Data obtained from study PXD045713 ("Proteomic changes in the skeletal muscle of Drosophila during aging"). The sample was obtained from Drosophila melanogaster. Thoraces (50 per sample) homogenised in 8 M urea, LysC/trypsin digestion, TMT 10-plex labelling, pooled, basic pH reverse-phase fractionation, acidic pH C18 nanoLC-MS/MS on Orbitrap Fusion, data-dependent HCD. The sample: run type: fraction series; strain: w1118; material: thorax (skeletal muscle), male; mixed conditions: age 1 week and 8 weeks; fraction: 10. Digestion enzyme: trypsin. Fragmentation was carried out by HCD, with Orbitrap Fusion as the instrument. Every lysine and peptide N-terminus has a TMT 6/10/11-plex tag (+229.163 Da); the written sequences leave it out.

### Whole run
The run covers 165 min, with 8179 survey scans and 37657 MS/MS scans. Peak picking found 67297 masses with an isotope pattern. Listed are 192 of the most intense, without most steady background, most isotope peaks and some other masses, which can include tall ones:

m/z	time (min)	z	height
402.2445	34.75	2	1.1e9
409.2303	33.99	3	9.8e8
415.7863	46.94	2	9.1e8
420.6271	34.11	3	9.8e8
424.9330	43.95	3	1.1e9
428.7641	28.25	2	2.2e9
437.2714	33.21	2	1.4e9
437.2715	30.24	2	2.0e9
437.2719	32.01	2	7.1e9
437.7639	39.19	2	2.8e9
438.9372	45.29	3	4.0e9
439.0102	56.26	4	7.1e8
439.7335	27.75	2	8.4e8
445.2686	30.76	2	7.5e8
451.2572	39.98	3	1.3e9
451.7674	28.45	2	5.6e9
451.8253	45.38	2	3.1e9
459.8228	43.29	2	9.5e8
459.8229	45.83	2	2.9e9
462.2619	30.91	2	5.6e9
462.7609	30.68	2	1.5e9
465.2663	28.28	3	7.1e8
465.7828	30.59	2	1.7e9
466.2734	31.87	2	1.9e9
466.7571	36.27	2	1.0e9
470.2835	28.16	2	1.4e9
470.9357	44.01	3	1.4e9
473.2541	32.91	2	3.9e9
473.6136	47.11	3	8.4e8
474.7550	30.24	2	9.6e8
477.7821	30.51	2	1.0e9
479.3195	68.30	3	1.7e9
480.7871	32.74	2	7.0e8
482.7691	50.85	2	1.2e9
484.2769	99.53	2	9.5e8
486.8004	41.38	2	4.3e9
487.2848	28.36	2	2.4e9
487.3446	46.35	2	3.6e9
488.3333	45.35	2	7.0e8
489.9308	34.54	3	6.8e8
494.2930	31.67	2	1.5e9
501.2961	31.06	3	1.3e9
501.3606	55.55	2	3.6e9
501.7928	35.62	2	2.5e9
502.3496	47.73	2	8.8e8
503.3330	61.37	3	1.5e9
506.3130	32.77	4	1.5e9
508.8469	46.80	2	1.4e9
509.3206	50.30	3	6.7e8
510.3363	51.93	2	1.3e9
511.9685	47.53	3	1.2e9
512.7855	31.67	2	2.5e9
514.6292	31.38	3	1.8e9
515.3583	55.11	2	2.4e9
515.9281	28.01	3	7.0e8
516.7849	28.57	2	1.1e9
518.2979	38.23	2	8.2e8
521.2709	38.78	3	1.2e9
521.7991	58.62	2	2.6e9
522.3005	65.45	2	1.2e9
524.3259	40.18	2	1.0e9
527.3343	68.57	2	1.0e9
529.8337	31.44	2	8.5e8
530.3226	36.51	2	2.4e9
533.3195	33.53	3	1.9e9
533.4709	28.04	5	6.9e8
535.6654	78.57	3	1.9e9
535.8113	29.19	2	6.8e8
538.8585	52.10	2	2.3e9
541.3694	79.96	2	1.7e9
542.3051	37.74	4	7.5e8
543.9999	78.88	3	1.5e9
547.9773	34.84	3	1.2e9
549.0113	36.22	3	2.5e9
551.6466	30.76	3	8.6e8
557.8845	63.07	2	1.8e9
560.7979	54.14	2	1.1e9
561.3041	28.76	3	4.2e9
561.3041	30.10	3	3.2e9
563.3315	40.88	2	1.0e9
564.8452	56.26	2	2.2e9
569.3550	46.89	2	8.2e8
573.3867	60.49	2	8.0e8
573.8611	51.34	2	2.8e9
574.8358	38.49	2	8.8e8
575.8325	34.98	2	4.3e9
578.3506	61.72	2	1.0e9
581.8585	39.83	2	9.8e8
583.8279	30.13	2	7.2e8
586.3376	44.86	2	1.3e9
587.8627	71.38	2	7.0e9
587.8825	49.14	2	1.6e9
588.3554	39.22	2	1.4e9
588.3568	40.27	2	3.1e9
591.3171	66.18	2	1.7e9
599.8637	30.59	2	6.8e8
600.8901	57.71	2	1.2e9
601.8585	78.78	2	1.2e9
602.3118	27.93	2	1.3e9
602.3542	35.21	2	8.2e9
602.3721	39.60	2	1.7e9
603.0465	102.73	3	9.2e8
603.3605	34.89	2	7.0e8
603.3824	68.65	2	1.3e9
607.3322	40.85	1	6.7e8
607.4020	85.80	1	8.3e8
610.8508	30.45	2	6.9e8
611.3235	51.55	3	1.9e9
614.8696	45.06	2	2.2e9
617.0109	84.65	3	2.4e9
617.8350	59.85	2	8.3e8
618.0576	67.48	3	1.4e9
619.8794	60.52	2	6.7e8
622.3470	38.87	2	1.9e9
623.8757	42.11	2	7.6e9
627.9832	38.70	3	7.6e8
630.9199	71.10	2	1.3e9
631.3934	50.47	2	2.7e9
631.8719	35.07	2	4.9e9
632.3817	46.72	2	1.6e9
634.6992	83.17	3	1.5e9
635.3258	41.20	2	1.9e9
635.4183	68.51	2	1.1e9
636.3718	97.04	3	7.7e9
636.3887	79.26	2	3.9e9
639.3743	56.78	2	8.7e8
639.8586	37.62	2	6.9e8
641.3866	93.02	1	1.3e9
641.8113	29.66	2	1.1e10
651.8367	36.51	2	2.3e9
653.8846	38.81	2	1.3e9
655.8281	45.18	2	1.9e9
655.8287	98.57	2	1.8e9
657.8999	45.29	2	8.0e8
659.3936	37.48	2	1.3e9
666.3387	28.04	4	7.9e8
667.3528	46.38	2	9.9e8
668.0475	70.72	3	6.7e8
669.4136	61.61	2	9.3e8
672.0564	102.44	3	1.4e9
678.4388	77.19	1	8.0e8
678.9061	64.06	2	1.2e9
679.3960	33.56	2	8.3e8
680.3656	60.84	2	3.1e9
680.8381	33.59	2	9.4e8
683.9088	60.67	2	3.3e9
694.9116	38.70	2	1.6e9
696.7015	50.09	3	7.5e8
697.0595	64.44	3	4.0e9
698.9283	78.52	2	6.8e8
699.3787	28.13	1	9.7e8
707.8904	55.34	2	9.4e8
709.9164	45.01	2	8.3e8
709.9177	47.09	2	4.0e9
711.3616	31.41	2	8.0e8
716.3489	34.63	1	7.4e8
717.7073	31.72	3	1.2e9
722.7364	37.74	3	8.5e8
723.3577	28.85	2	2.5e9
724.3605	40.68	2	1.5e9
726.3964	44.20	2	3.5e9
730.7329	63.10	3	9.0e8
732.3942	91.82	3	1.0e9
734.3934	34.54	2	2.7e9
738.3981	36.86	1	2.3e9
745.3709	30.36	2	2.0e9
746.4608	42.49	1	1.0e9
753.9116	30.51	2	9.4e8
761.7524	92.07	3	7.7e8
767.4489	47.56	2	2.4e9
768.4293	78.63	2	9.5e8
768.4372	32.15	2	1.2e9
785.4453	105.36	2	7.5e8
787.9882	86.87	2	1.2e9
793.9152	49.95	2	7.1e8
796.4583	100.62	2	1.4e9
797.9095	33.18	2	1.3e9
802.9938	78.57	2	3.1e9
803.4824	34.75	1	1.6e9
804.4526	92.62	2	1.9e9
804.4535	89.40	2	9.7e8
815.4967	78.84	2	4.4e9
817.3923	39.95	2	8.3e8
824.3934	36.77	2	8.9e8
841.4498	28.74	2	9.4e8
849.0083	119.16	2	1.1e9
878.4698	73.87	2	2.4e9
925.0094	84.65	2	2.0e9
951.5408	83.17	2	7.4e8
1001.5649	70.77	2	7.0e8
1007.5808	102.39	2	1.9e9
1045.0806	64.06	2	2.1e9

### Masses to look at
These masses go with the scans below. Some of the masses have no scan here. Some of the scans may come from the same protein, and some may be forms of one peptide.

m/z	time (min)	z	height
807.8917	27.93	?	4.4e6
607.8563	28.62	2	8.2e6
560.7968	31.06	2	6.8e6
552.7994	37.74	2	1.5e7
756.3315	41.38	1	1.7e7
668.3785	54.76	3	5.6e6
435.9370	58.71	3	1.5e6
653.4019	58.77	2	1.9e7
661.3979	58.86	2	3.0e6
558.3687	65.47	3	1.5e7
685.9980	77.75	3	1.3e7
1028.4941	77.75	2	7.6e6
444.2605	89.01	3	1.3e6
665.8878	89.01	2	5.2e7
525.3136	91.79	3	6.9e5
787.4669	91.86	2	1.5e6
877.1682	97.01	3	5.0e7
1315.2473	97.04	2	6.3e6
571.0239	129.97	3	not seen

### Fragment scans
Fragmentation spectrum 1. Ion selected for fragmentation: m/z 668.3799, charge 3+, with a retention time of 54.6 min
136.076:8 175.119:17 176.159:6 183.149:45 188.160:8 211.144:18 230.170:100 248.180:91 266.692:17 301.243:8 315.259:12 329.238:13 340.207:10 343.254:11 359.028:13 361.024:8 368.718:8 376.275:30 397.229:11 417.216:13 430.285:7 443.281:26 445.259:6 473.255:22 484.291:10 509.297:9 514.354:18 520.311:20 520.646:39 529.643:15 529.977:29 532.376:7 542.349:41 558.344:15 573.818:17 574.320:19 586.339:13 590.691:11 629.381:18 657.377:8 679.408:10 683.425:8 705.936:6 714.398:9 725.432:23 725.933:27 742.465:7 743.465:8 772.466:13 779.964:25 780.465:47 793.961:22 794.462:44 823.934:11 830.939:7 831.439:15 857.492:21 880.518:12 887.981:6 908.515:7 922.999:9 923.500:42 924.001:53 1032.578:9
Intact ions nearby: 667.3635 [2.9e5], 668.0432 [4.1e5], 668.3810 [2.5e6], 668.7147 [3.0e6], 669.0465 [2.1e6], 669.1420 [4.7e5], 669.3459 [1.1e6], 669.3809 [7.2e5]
Likeliest peptide: LSQAIDEQELDRK
Estimated confidence: very high, 99%
Annotated peaks: whole tag = 230.17, y2^2 = 266.69, a1 = 315.26, b1 = 343.25, y1 = 376.28, b2 = 430.29, y6^2 = 509.30, y2 = 532.38, b3 = 558.34, y7^2 = 573.82, y7^2 13C = 574.32, b4 = 629.38, b5-NH3 = 725.43, b5 = 742.47, y4-NH3 = 743.47, y12^2 = 830.94, y12^2 13C = 831.44, b6 = 857.49

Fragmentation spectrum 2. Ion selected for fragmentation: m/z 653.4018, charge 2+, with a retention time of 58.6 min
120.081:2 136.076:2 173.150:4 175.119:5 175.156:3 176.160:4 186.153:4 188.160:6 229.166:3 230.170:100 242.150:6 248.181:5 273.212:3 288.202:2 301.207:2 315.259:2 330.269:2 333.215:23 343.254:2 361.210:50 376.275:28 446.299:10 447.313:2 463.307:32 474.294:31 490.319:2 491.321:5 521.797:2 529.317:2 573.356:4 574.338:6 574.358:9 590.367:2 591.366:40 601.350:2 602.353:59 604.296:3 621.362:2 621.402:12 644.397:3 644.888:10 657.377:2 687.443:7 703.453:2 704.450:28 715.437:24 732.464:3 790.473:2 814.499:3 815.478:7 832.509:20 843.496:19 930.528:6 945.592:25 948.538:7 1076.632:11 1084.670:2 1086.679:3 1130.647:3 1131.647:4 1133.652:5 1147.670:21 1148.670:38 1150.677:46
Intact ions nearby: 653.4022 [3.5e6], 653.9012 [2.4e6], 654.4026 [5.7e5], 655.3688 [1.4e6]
Likeliest peptide: MLQIQSK
Estimated confidence: very high, 99%
Annotated peaks: whole tag = 230.17, internal-LQ = 242.15, a1 = 333.22, b1 = 361.21, y1 = 376.28, a2 = 446.30, y2 = 463.31, b2 = 474.29, y3-H2O = 573.36, y3-NH3 = 574.34, a3 = 574.36, y3 = 591.37, b3 = 602.35, parent-H2O^2 = 644.40, parent-NH3^2 = 644.89, a4 = 687.44, y4 = 704.45, b4 = 715.44, y5-H2O = 814.50, y5-NH3 = 815.48, y5 = 832.51, b5 = 843.50, b6 = 930.53, y6 = 945.59

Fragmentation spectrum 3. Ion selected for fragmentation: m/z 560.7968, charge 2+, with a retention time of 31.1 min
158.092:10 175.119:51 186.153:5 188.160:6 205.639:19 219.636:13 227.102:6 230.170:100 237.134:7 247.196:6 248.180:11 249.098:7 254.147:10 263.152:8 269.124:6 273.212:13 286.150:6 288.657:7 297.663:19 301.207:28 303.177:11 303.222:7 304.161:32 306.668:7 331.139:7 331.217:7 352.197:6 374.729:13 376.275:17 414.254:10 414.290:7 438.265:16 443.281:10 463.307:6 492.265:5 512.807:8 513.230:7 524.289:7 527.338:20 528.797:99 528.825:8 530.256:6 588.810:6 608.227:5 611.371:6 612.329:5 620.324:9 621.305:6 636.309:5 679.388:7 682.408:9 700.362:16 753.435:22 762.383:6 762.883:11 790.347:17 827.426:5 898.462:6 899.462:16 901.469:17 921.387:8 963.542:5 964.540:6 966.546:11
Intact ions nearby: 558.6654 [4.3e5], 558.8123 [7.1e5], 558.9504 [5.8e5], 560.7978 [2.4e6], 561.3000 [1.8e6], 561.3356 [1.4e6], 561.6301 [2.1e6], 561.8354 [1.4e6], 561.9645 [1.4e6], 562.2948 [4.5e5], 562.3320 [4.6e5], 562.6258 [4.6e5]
Likeliest peptide: TM(+15.99)LPEER
Estimated confidence: high, 90%
Annotated peaks: y1-NH3 = 158.09, y1 = 175.12, whole tag = 230.17, y2-H2O = 286.15, a1 = 303.22, y2 = 304.16, b1 = 331.22, b2-CH4SO = 414.25, y4-NH3 = 513.23, b3-CH4SO = 527.34, parent-CH4SO^2 = 528.80, y4 = 530.26, b5-CH4SO = 753.44

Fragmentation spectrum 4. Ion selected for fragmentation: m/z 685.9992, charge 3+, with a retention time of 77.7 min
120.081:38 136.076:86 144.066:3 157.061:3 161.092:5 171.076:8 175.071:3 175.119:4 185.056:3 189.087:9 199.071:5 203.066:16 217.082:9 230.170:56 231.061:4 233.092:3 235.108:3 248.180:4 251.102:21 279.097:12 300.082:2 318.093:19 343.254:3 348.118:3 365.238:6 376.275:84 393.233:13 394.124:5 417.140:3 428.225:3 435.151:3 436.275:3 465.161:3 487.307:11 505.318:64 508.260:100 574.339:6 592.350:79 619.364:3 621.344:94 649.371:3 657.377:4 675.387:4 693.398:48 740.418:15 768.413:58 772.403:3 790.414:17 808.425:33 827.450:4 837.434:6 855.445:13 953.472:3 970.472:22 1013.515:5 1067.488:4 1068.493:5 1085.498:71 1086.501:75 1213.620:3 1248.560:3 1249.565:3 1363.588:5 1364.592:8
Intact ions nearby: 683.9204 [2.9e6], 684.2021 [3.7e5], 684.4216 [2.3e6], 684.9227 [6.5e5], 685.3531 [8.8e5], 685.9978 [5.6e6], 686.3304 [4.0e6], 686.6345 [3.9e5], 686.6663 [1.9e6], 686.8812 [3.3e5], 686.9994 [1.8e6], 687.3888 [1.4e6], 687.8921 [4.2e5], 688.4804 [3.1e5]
Likeliest peptide: YDLFSDDYDTSEK
Estimated confidence: very high, 99%
Annotated peaks: imm(F) = 120.08, imm(Y) = 136.08, internal-TS-CO = 161.09, internal-TS-H2O = 171.08, internal-SD-CO = 175.07, internal-SD-H2O = 185.06, internal-TS = 189.09, internal-DT-H2O = 199.07, internal-SD = 203.07, internal-DT = 217.08, whole tag = 230.17, internal-DD = 231.06, internal-FS = 235.11, internal-DY-CO = 251.10, internal-DY = 279.10, internal-SDD-H2O = 300.08, internal-SDD = 318.09, a1 = 365.24, y1 = 376.28, b1 = 393.23, internal-DDY = 394.12, internal-FSDD = 465.16, y2-H2O = 487.31, y2 = 505.32, b2 = 508.26, y3-H2O = 574.34, y3 = 592.35, b3 = 621.34, y4-H2O = 675.39, y4 = 693.40, a4 = 740.42, b4 = 768.41, y5-H2O = 790.41, y5 = 808.43, a5 = 827.45, b5-H2O = 837.43, b5 = 855.45, y6-H2O = 953.47, b6 = 970.47, b7-H2O = 1067.49, b7-H2O 13C = 1068.49, b7 = 1085.50, b7 13C = 1086.50, b8 = 1248.56, b8 13C = 1249.57, b9 = 1363.59, b9 13C = 1364.59

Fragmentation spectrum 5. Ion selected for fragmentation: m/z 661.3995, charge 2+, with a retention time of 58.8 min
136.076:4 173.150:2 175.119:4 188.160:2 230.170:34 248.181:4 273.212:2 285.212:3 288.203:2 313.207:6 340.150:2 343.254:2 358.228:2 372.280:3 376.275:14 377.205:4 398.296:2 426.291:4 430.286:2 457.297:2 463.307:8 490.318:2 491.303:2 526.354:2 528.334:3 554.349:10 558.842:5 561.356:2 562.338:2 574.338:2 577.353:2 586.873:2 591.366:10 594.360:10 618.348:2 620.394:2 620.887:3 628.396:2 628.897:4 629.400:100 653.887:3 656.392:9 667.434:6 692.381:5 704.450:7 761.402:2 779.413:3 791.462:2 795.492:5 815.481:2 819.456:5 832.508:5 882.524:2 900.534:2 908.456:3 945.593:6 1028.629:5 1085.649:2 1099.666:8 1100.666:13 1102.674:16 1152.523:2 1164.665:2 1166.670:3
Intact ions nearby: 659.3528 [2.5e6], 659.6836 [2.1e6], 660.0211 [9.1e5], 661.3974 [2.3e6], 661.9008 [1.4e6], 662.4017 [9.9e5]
Relative to scan 2, the neutral mass is about 16.00 Da heavier. The peaks in common include scan 2's y1, y2, y3, y4, y5 and y6. Shifted by that mass: scan 2's b1 to 377.21, b3 to 618.35.
Likeliest peptide: M(+15.99)LQIQSK
Estimated confidence: very high, 99%
Annotated peaks: whole tag = 230.17, y1 = 376.28, b1 = 377.21, b2-CH4SO = 426.29, y2 = 463.31, b3-CH4SO = 554.35, y3-NH3 = 574.34, y3 = 591.37, b3 = 618.35, parent-CH4SO^2 = 629.40, b4-CH4SO = 667.43, y4 = 704.45, b5-CH4SO = 795.49, y5-NH3 = 815.48, y5 = 832.51, b6-CH4SO = 882.52, y6 = 945.59

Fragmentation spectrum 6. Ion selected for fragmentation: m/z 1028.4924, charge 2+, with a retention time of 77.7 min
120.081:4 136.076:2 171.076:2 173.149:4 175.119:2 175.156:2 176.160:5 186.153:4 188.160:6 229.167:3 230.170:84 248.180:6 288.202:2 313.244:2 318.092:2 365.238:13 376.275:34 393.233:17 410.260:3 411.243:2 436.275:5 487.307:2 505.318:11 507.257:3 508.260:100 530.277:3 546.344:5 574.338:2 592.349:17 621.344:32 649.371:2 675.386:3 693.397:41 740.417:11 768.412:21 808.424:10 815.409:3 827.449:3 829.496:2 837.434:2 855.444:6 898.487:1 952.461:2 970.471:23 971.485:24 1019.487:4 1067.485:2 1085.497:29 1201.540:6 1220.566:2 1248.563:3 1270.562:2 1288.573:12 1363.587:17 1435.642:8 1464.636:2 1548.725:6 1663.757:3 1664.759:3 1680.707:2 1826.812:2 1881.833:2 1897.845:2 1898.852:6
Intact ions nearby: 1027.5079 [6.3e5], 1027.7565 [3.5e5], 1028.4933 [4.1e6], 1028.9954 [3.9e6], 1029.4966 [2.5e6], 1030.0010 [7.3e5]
Same neutral mass as scan 4, in a different charge state and at about the same time. The peaks in common include scan 4's b7, b8, b9, y1, y2, y3, y4 and y5.
Likeliest peptide: YDLFSDDYDTSEK
Estimated confidence: very high, 99%
Annotated peaks: imm(F) = 120.08, imm(Y) = 136.08, whole tag = 230.17, internal-SDD = 318.09, a1 = 365.24, y1 = 376.28, b1 = 393.23, y2-H2O = 487.31, y2 = 505.32, b2 = 508.26, y3-H2O = 574.34, y3 = 592.35, b3 = 621.34, y4-H2O = 675.39, y4 = 693.40, a4 = 740.42, b4 = 768.41, y5 = 808.42, a5 = 827.45, b5-H2O = 837.43, b5 = 855.44, b6-H2O = 952.46, b6 = 970.47, y6 = 971.49, parent-H2O^2 = 1019.49, b7-H2O = 1067.49, b7 = 1085.50, y8 = 1201.54, a8 = 1220.57, b8 = 1248.56, y9-H2O = 1270.56, y9 = 1288.57, b9 = 1363.59, y10 = 1435.64, b10 = 1464.64, y11 = 1548.73, y12 = 1663.76, y12 13C = 1664.76, b12 = 1680.71

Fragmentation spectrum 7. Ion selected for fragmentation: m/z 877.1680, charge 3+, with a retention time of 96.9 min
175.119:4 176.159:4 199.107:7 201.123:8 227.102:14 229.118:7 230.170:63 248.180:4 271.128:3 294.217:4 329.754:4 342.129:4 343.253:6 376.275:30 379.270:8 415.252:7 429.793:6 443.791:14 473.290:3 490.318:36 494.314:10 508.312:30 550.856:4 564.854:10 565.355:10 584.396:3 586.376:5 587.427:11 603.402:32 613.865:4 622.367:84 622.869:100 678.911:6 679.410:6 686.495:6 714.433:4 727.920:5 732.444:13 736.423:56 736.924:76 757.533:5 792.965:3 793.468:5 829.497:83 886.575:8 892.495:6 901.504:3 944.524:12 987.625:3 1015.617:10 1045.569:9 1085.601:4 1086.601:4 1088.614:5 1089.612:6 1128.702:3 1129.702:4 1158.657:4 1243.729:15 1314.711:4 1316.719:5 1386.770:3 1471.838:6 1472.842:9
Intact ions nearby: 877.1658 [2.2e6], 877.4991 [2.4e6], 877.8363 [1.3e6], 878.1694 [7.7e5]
Likeliest peptide: KVAEELDIDLTDPELNK
Estimated confidence: very high, 99%
Annotated peaks: internal-PE-CO = 199.11, internal-LD-CO = 201.12, internal-PE = 227.10, internal-LD = 229.12, whole tag = 230.17, b1^2 = 294.22, internal-DPE = 342.13, y1 = 376.28, b3^2 = 379.27, y5^2 = 415.25, b4^2 = 443.79, y2-NH3 = 473.29, y2 = 490.32, b5^2 = 508.31, b6^2 = 564.85, b6^2 13C = 565.36, y3-NH3 = 586.38, b1 = 587.43, y3 = 603.40, b7^2 = 622.37, b7^2 13C = 622.87, b8^2 = 678.91, b8^2 13C = 679.41, b2 = 686.50, y4-H2O = 714.43, y4 = 732.44, b9^2 = 736.42, b9^2 13C = 736.92, b3 = 757.53, b10^2 = 792.97, b10^2 13C = 793.47, y5 = 829.50, b4 = 886.58, b12-NH3^2 = 892.50, y6 = 944.52, a5 = 987.63, b5 = 1015.62, y7 = 1045.57, b6 = 1128.70, b6 13C = 1129.70, y8 = 1158.66, b7 = 1243.73, y10 = 1386.77, b9 = 1471.84, b9 13C = 1472.84

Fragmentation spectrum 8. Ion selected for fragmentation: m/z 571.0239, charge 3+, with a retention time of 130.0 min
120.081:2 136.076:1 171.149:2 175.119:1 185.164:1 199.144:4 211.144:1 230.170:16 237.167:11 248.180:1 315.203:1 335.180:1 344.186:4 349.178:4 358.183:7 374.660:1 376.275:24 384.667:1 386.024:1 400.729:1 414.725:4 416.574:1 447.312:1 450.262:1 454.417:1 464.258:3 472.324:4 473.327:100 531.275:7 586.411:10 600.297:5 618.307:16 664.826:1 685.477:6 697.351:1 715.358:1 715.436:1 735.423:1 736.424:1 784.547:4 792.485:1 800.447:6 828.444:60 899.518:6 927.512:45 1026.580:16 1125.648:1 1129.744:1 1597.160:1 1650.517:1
Likeliest peptide: WDSPLVVVLPK
Estimated confidence: very high, 99%
Annotated peaks: internal-VV-CO = 171.15, internal-VV = 199.14, internal-PL = 211.14, whole tag = 230.17, y2^2 = 237.17, y1 = 376.28, y2 = 473.33, b2 = 531.28, y3 = 586.41, b3-H2O = 600.30, b3 = 618.31, y4 = 685.48, b4-H2O = 697.35, b4 = 715.36, y5 = 784.55, a5 = 800.45, b5 = 828.44, a6 = 899.52, b6 = 927.51, b7 = 1026.58, b8 = 1125.65

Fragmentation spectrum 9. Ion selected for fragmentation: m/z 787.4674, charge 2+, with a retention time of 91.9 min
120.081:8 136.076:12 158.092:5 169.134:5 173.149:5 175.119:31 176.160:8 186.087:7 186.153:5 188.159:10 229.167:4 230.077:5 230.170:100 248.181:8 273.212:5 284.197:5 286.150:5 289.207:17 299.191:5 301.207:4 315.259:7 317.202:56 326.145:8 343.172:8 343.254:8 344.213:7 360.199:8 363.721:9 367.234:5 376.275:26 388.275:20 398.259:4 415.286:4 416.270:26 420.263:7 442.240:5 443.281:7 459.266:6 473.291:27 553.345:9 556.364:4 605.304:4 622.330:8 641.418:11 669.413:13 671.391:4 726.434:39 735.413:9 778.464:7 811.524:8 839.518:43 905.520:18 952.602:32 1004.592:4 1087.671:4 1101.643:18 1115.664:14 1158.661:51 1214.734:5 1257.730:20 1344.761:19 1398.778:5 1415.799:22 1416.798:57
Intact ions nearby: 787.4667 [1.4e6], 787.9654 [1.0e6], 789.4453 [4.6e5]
Likeliest peptide: SVGPVGLLYVGQR
Estimated confidence: very high, 99%
Annotated peaks: imm(Y) = 136.08, y1-NH3 = 158.09, y1 = 175.12, internal-GQ = 186.09, whole tag = 230.17, internal-GLL = 284.20, y2-NH3 = 286.15, a1 = 289.21, b1 = 317.20, y3-NH3 = 343.17, y3 = 360.20, internal-PVGL = 367.23, a2 = 388.28, b2-H2O = 398.26, b2 = 416.27, y4-NH3 = 442.24, y4 = 459.27, b3 = 473.29, y5-NH3 = 605.30, y5 = 622.33, a5 = 641.42, b5 = 669.41, b6 = 726.43, y6 = 735.41, parent-H2O^2 = 778.46, a7 = 811.52, b7 = 839.52, y8 = 905.52, b8 = 952.60, y9 = 1004.59, a9 = 1087.67, y10 = 1101.64, b9 = 1115.66, y11 = 1158.66, b10 = 1214.73, y12 = 1257.73

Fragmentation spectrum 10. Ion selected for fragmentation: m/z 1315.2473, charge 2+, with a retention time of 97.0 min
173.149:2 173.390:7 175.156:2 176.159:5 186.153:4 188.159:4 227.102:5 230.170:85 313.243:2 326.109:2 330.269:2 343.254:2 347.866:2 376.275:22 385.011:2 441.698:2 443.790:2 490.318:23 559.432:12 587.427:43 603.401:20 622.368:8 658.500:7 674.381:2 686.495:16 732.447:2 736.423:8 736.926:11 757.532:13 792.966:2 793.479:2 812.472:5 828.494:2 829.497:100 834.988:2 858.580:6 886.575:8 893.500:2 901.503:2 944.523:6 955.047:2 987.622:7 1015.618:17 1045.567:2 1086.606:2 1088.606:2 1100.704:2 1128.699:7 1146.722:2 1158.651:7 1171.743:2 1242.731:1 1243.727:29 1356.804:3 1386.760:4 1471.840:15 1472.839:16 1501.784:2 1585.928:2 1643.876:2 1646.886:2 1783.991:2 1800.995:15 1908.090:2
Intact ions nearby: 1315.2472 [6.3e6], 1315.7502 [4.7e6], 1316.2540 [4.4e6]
The same neutral mass as scan 7, at another charge and at about the same time. Recurring here: that scan's y2, y3, y4, y5, y6, y7, y8 and y10.
Likeliest peptide: KVAEELDIDLTDPELNK
Estimated confidence: very high, 99%
Annotated peaks: internal-PE = 227.10, whole tag = 230.17, y1 = 376.28, y2 = 490.32, a1 = 559.43, b1 = 587.43, y3 = 603.40, a2 = 658.50, b2 = 686.50, y4 = 732.45, b9^2 = 736.42, b9^2 13C = 736.93, b3 = 757.53, b10^2 = 792.97, y5-NH3 = 812.47, y5 = 829.50, a4 = 858.58, b4 = 886.58, y6 = 944.52, a5 = 987.62, b5 = 1015.62, y7 = 1045.57, a6 = 1100.70, b6 = 1128.70, y8 = 1158.65, b7 = 1243.73, b8 = 1356.80, y10 = 1386.76, b9 = 1471.84, b9 13C = 1472.84, y11 = 1501.78, b12 = 1801.00

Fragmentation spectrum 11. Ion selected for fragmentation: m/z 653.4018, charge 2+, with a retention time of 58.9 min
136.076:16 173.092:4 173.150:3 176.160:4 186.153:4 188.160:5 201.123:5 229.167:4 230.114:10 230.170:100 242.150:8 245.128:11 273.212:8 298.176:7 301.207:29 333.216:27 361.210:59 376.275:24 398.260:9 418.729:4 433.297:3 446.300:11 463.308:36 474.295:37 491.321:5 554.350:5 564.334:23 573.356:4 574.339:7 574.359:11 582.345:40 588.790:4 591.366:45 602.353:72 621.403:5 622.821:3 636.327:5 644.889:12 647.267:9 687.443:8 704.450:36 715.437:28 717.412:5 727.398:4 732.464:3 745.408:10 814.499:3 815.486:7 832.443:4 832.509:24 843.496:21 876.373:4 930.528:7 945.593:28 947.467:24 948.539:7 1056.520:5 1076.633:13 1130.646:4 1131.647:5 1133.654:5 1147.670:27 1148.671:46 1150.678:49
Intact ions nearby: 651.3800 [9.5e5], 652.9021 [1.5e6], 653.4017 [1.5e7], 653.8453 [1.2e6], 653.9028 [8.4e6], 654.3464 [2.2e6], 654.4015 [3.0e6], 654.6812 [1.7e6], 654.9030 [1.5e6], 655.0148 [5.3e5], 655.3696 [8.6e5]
Same precursor as scan 2 and at about the same time. Recurring here: scan 2's b5, b6, y1, y2, y3, y4, y5 and y6.
Likeliest peptide: MLQIQSK
Estimated confidence: very high, 99%
Annotated peaks: whole tag = 230.17, internal-LQ = 242.15, a1 = 333.22, b1 = 361.21, y1 = 376.28, a2 = 446.30, y2 = 463.31, b2 = 474.30, y3-H2O = 573.36, y3-NH3 = 574.34, a3 = 574.36, y3 = 591.37, b3 = 602.35, parent-NH3^2 = 644.89, a4 = 687.44, y4 = 704.45, b4 = 715.44, y5-H2O = 814.50, y5-NH3 = 815.49, y5 = 832.51, b5 = 843.50, b6 = 930.53, y6 = 945.59

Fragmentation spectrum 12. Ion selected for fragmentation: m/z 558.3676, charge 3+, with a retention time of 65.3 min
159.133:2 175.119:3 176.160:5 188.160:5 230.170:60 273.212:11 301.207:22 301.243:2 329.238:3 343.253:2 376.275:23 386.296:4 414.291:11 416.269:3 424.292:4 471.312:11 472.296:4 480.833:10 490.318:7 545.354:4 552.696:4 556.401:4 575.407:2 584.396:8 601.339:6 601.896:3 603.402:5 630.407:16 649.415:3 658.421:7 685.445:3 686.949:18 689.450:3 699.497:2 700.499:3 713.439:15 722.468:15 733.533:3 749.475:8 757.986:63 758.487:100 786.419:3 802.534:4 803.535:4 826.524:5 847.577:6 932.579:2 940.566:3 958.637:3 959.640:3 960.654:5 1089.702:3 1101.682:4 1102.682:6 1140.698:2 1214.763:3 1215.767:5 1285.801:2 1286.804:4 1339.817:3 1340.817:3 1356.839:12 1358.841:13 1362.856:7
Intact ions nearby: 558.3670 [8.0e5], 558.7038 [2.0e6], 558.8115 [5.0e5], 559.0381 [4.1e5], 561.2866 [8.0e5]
Likeliest peptide: ALGLELNKK
Estimated confidence: very high, 99%
Annotated peaks: whole tag = 230.17, a1 = 273.21, b1 = 301.21, y1 = 376.28, a2 = 386.30, b2 = 414.29, y3^2 = 424.29, b3 = 471.31, y4^2 = 480.83, y5^2 = 545.35, parent-NH3^3 = 552.70, a4 = 556.40, b4 = 584.40, y6^2 = 601.90, y7^2 = 630.41, b8^2 = 649.42, a5 = 685.45, y8^2 = 686.95, b5 = 713.44, y2 = 733.53, b6 = 826.52, y3 = 847.58, b7 = 940.57, y4 = 960.65, y5 = 1089.70

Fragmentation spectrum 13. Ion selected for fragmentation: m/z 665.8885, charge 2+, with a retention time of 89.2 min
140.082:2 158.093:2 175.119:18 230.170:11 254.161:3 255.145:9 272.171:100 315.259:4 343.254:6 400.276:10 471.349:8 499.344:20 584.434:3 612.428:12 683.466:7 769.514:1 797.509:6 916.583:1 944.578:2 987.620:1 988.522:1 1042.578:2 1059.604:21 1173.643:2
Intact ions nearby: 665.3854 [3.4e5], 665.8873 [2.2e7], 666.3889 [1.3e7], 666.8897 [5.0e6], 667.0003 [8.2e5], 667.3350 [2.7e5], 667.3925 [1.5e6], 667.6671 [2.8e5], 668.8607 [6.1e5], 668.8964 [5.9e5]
Likeliest peptide: LGVIANFDPR
Estimated confidence: very high, 99%
Annotated peaks: y1-NH3 = 158.09, y1 = 175.12, whole tag = 230.17, y2-H2O = 254.16, y2-NH3 = 255.15, y2 = 272.17, a1 = 315.26, b1 = 343.25, b2 = 400.28, a3 = 471.35, b3 = 499.34, a4 = 584.43, b4 = 612.43, b5 = 683.47, a6 = 769.51, b6 = 797.51, a7 = 916.58, b7 = 944.58, y9 = 988.52, b8-NH3 = 1042.58, b8 = 1059.60

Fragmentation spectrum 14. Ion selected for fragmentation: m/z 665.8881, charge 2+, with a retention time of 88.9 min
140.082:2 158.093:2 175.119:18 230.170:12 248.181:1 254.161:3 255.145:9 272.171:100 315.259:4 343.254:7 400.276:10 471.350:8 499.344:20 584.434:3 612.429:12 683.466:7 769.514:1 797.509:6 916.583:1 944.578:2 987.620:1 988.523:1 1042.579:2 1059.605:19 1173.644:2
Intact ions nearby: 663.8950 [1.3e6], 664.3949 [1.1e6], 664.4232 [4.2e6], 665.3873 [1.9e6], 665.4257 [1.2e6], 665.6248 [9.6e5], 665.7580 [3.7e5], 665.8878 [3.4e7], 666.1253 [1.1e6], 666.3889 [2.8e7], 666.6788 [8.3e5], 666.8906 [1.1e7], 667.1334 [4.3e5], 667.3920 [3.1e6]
The same precursor as scan 13 and at about the same time. Shared peaks include that scan's b4, b5, b6, b7, b8, y1, y2 and y9.
Likeliest peptide: LGVIANFDPR
Estimated confidence: very high, 99%
Annotated peaks: y1-NH3 = 158.09, y1 = 175.12, whole tag = 230.17, y2-H2O = 254.16, y2-NH3 = 255.15, y2 = 272.17, a1 = 315.26, b1 = 343.25, b2 = 400.28, a3 = 471.35, b3 = 499.34, a4 = 584.43, b4 = 612.43, b5 = 683.47, a6 = 769.51, b6 = 797.51, a7 = 916.58, b7 = 944.58, y9 = 988.52, b8-NH3 = 1042.58, b8 = 1059.61

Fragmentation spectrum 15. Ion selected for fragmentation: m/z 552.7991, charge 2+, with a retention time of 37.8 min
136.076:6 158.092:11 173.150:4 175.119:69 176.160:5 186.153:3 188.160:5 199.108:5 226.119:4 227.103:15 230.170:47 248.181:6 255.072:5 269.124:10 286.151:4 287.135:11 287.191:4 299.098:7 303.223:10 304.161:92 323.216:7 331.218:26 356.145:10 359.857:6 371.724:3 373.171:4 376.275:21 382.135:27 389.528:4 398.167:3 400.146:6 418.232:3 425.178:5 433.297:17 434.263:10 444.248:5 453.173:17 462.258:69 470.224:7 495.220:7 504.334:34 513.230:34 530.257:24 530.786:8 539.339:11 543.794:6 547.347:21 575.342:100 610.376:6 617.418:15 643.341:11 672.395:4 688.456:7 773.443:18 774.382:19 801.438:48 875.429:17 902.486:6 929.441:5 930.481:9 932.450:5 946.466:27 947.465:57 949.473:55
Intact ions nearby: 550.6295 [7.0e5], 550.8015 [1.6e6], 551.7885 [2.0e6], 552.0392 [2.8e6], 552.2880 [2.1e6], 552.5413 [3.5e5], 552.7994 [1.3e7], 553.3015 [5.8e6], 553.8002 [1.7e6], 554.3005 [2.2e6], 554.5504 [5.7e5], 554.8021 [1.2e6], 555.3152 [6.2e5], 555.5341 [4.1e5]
Against scan 3, this peptide measures about 16.00 Da lighter. Shared peaks include that scan's b1, y1, y2 and y4.
Likeliest peptide: TMLPEER
Estimated confidence: very high, 99%
Annotated peaks: y1-NH3 = 158.09, y1 = 175.12, internal-PE-CO = 199.11, internal-PE = 227.10, whole tag = 230.17, y2-H2O = 286.15, y2-NH3 = 287.14, a1 = 303.22, y2 = 304.16, b1 = 331.22, internal-PEE = 356.15, a2 = 434.26, b2-H2O = 444.25, b2 = 462.26, y4-NH3 = 513.23, y4 = 530.26, parent-H2O^2 = 543.79, a3 = 547.35, b3 = 575.34, y5 = 643.34, b4 = 672.40, a5 = 773.44, y6 = 774.38, b5 = 801.44, a6 = 902.49, b6 = 930.48

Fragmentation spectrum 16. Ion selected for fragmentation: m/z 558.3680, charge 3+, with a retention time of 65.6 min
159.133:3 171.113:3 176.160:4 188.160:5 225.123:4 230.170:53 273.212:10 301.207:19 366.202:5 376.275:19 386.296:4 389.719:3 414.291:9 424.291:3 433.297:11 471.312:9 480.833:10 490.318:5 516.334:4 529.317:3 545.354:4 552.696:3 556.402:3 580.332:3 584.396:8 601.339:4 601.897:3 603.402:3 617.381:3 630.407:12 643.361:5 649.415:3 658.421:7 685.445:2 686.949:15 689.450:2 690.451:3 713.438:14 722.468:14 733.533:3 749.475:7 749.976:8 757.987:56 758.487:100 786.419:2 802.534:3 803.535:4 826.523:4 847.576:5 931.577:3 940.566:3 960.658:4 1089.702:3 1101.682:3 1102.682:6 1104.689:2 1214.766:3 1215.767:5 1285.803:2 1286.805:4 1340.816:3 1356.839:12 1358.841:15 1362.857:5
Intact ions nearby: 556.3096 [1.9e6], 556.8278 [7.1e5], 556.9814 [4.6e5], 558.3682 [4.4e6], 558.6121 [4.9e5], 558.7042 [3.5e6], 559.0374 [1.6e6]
Same precursor as scan 12 and at about the same time. Shared peaks include scan 12's y3^2, y4, y4^2, y5, y5^2, y6^2, y7^2 and y8^2.
Likeliest peptide: ALGLELNKK
Estimated confidence: very high, 99%
Annotated peaks: whole tag = 230.17, a1 = 273.21, b1 = 301.21, y1 = 376.28, a2 = 386.30, b2 = 414.29, y3^2 = 424.29, b3 = 471.31, y4^2 = 480.83, y5^2 = 545.35, parent-NH3^3 = 552.70, a4 = 556.40, b4 = 584.40, y6^2 = 601.90, y7^2 = 630.41, b8^2 = 649.42, a5 = 685.45, y8^2 = 686.95, b5 = 713.44, y2 = 733.53, b6 = 826.52, y3 = 847.58, b7 = 940.57, y4 = 960.66, y5 = 1089.70

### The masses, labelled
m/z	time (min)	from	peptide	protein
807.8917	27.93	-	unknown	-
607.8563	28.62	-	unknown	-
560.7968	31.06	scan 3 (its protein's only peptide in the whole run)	TM(+15.99)LPEER	IP12389p (Q29QU0) (rests on one peptide)
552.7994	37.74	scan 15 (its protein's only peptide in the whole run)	TMLPEER	IP12389p (Q29QU0) (rests on one peptide)
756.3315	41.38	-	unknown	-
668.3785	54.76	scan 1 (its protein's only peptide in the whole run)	LSQAIDEQELDRK	GH07914p (Q961T9) (rests on one peptide)
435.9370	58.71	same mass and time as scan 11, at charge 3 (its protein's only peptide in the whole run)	MLQIQSK	Pur-alpha (rests on one peptide)
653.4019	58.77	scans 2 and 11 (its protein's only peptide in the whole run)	MLQIQSK	Pur-alpha (rests on one peptide)
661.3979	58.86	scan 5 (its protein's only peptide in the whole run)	M(+15.99)LQIQSK	Pur-alpha (rests on one peptide)
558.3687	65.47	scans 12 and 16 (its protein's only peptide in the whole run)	ALGLELNKK	GstD9-RA (or a close relative) (rests on one peptide)
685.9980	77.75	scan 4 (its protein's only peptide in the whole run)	YDLFSDDYDTSEK	Synj (rests on one peptide)
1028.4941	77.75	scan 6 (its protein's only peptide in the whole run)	YDLFSDDYDTSEK	Synj (rests on one peptide)
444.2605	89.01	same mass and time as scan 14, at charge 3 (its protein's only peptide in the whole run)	LGVIANFDPR	Reg-2 (rests on one peptide)
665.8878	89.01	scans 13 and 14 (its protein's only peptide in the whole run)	LGVIANFDPR	Reg-2 (rests on one peptide)
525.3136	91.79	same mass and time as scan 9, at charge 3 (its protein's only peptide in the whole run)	SVGPVGLLYVGQR	Ntan1 (rests on one peptide)
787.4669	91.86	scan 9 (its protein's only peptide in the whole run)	SVGPVGLLYVGQR	Ntan1 (rests on one peptide)
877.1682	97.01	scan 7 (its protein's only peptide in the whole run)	KVAEELDIDLTDPELNK	igl (rests on one peptide)
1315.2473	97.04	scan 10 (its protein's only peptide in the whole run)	KVAEELDIDLTDPELNK	igl (rests on one peptide)
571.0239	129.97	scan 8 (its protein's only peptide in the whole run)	WDSPLVVVLPK	EG:39E1.2 (rests on one peptide)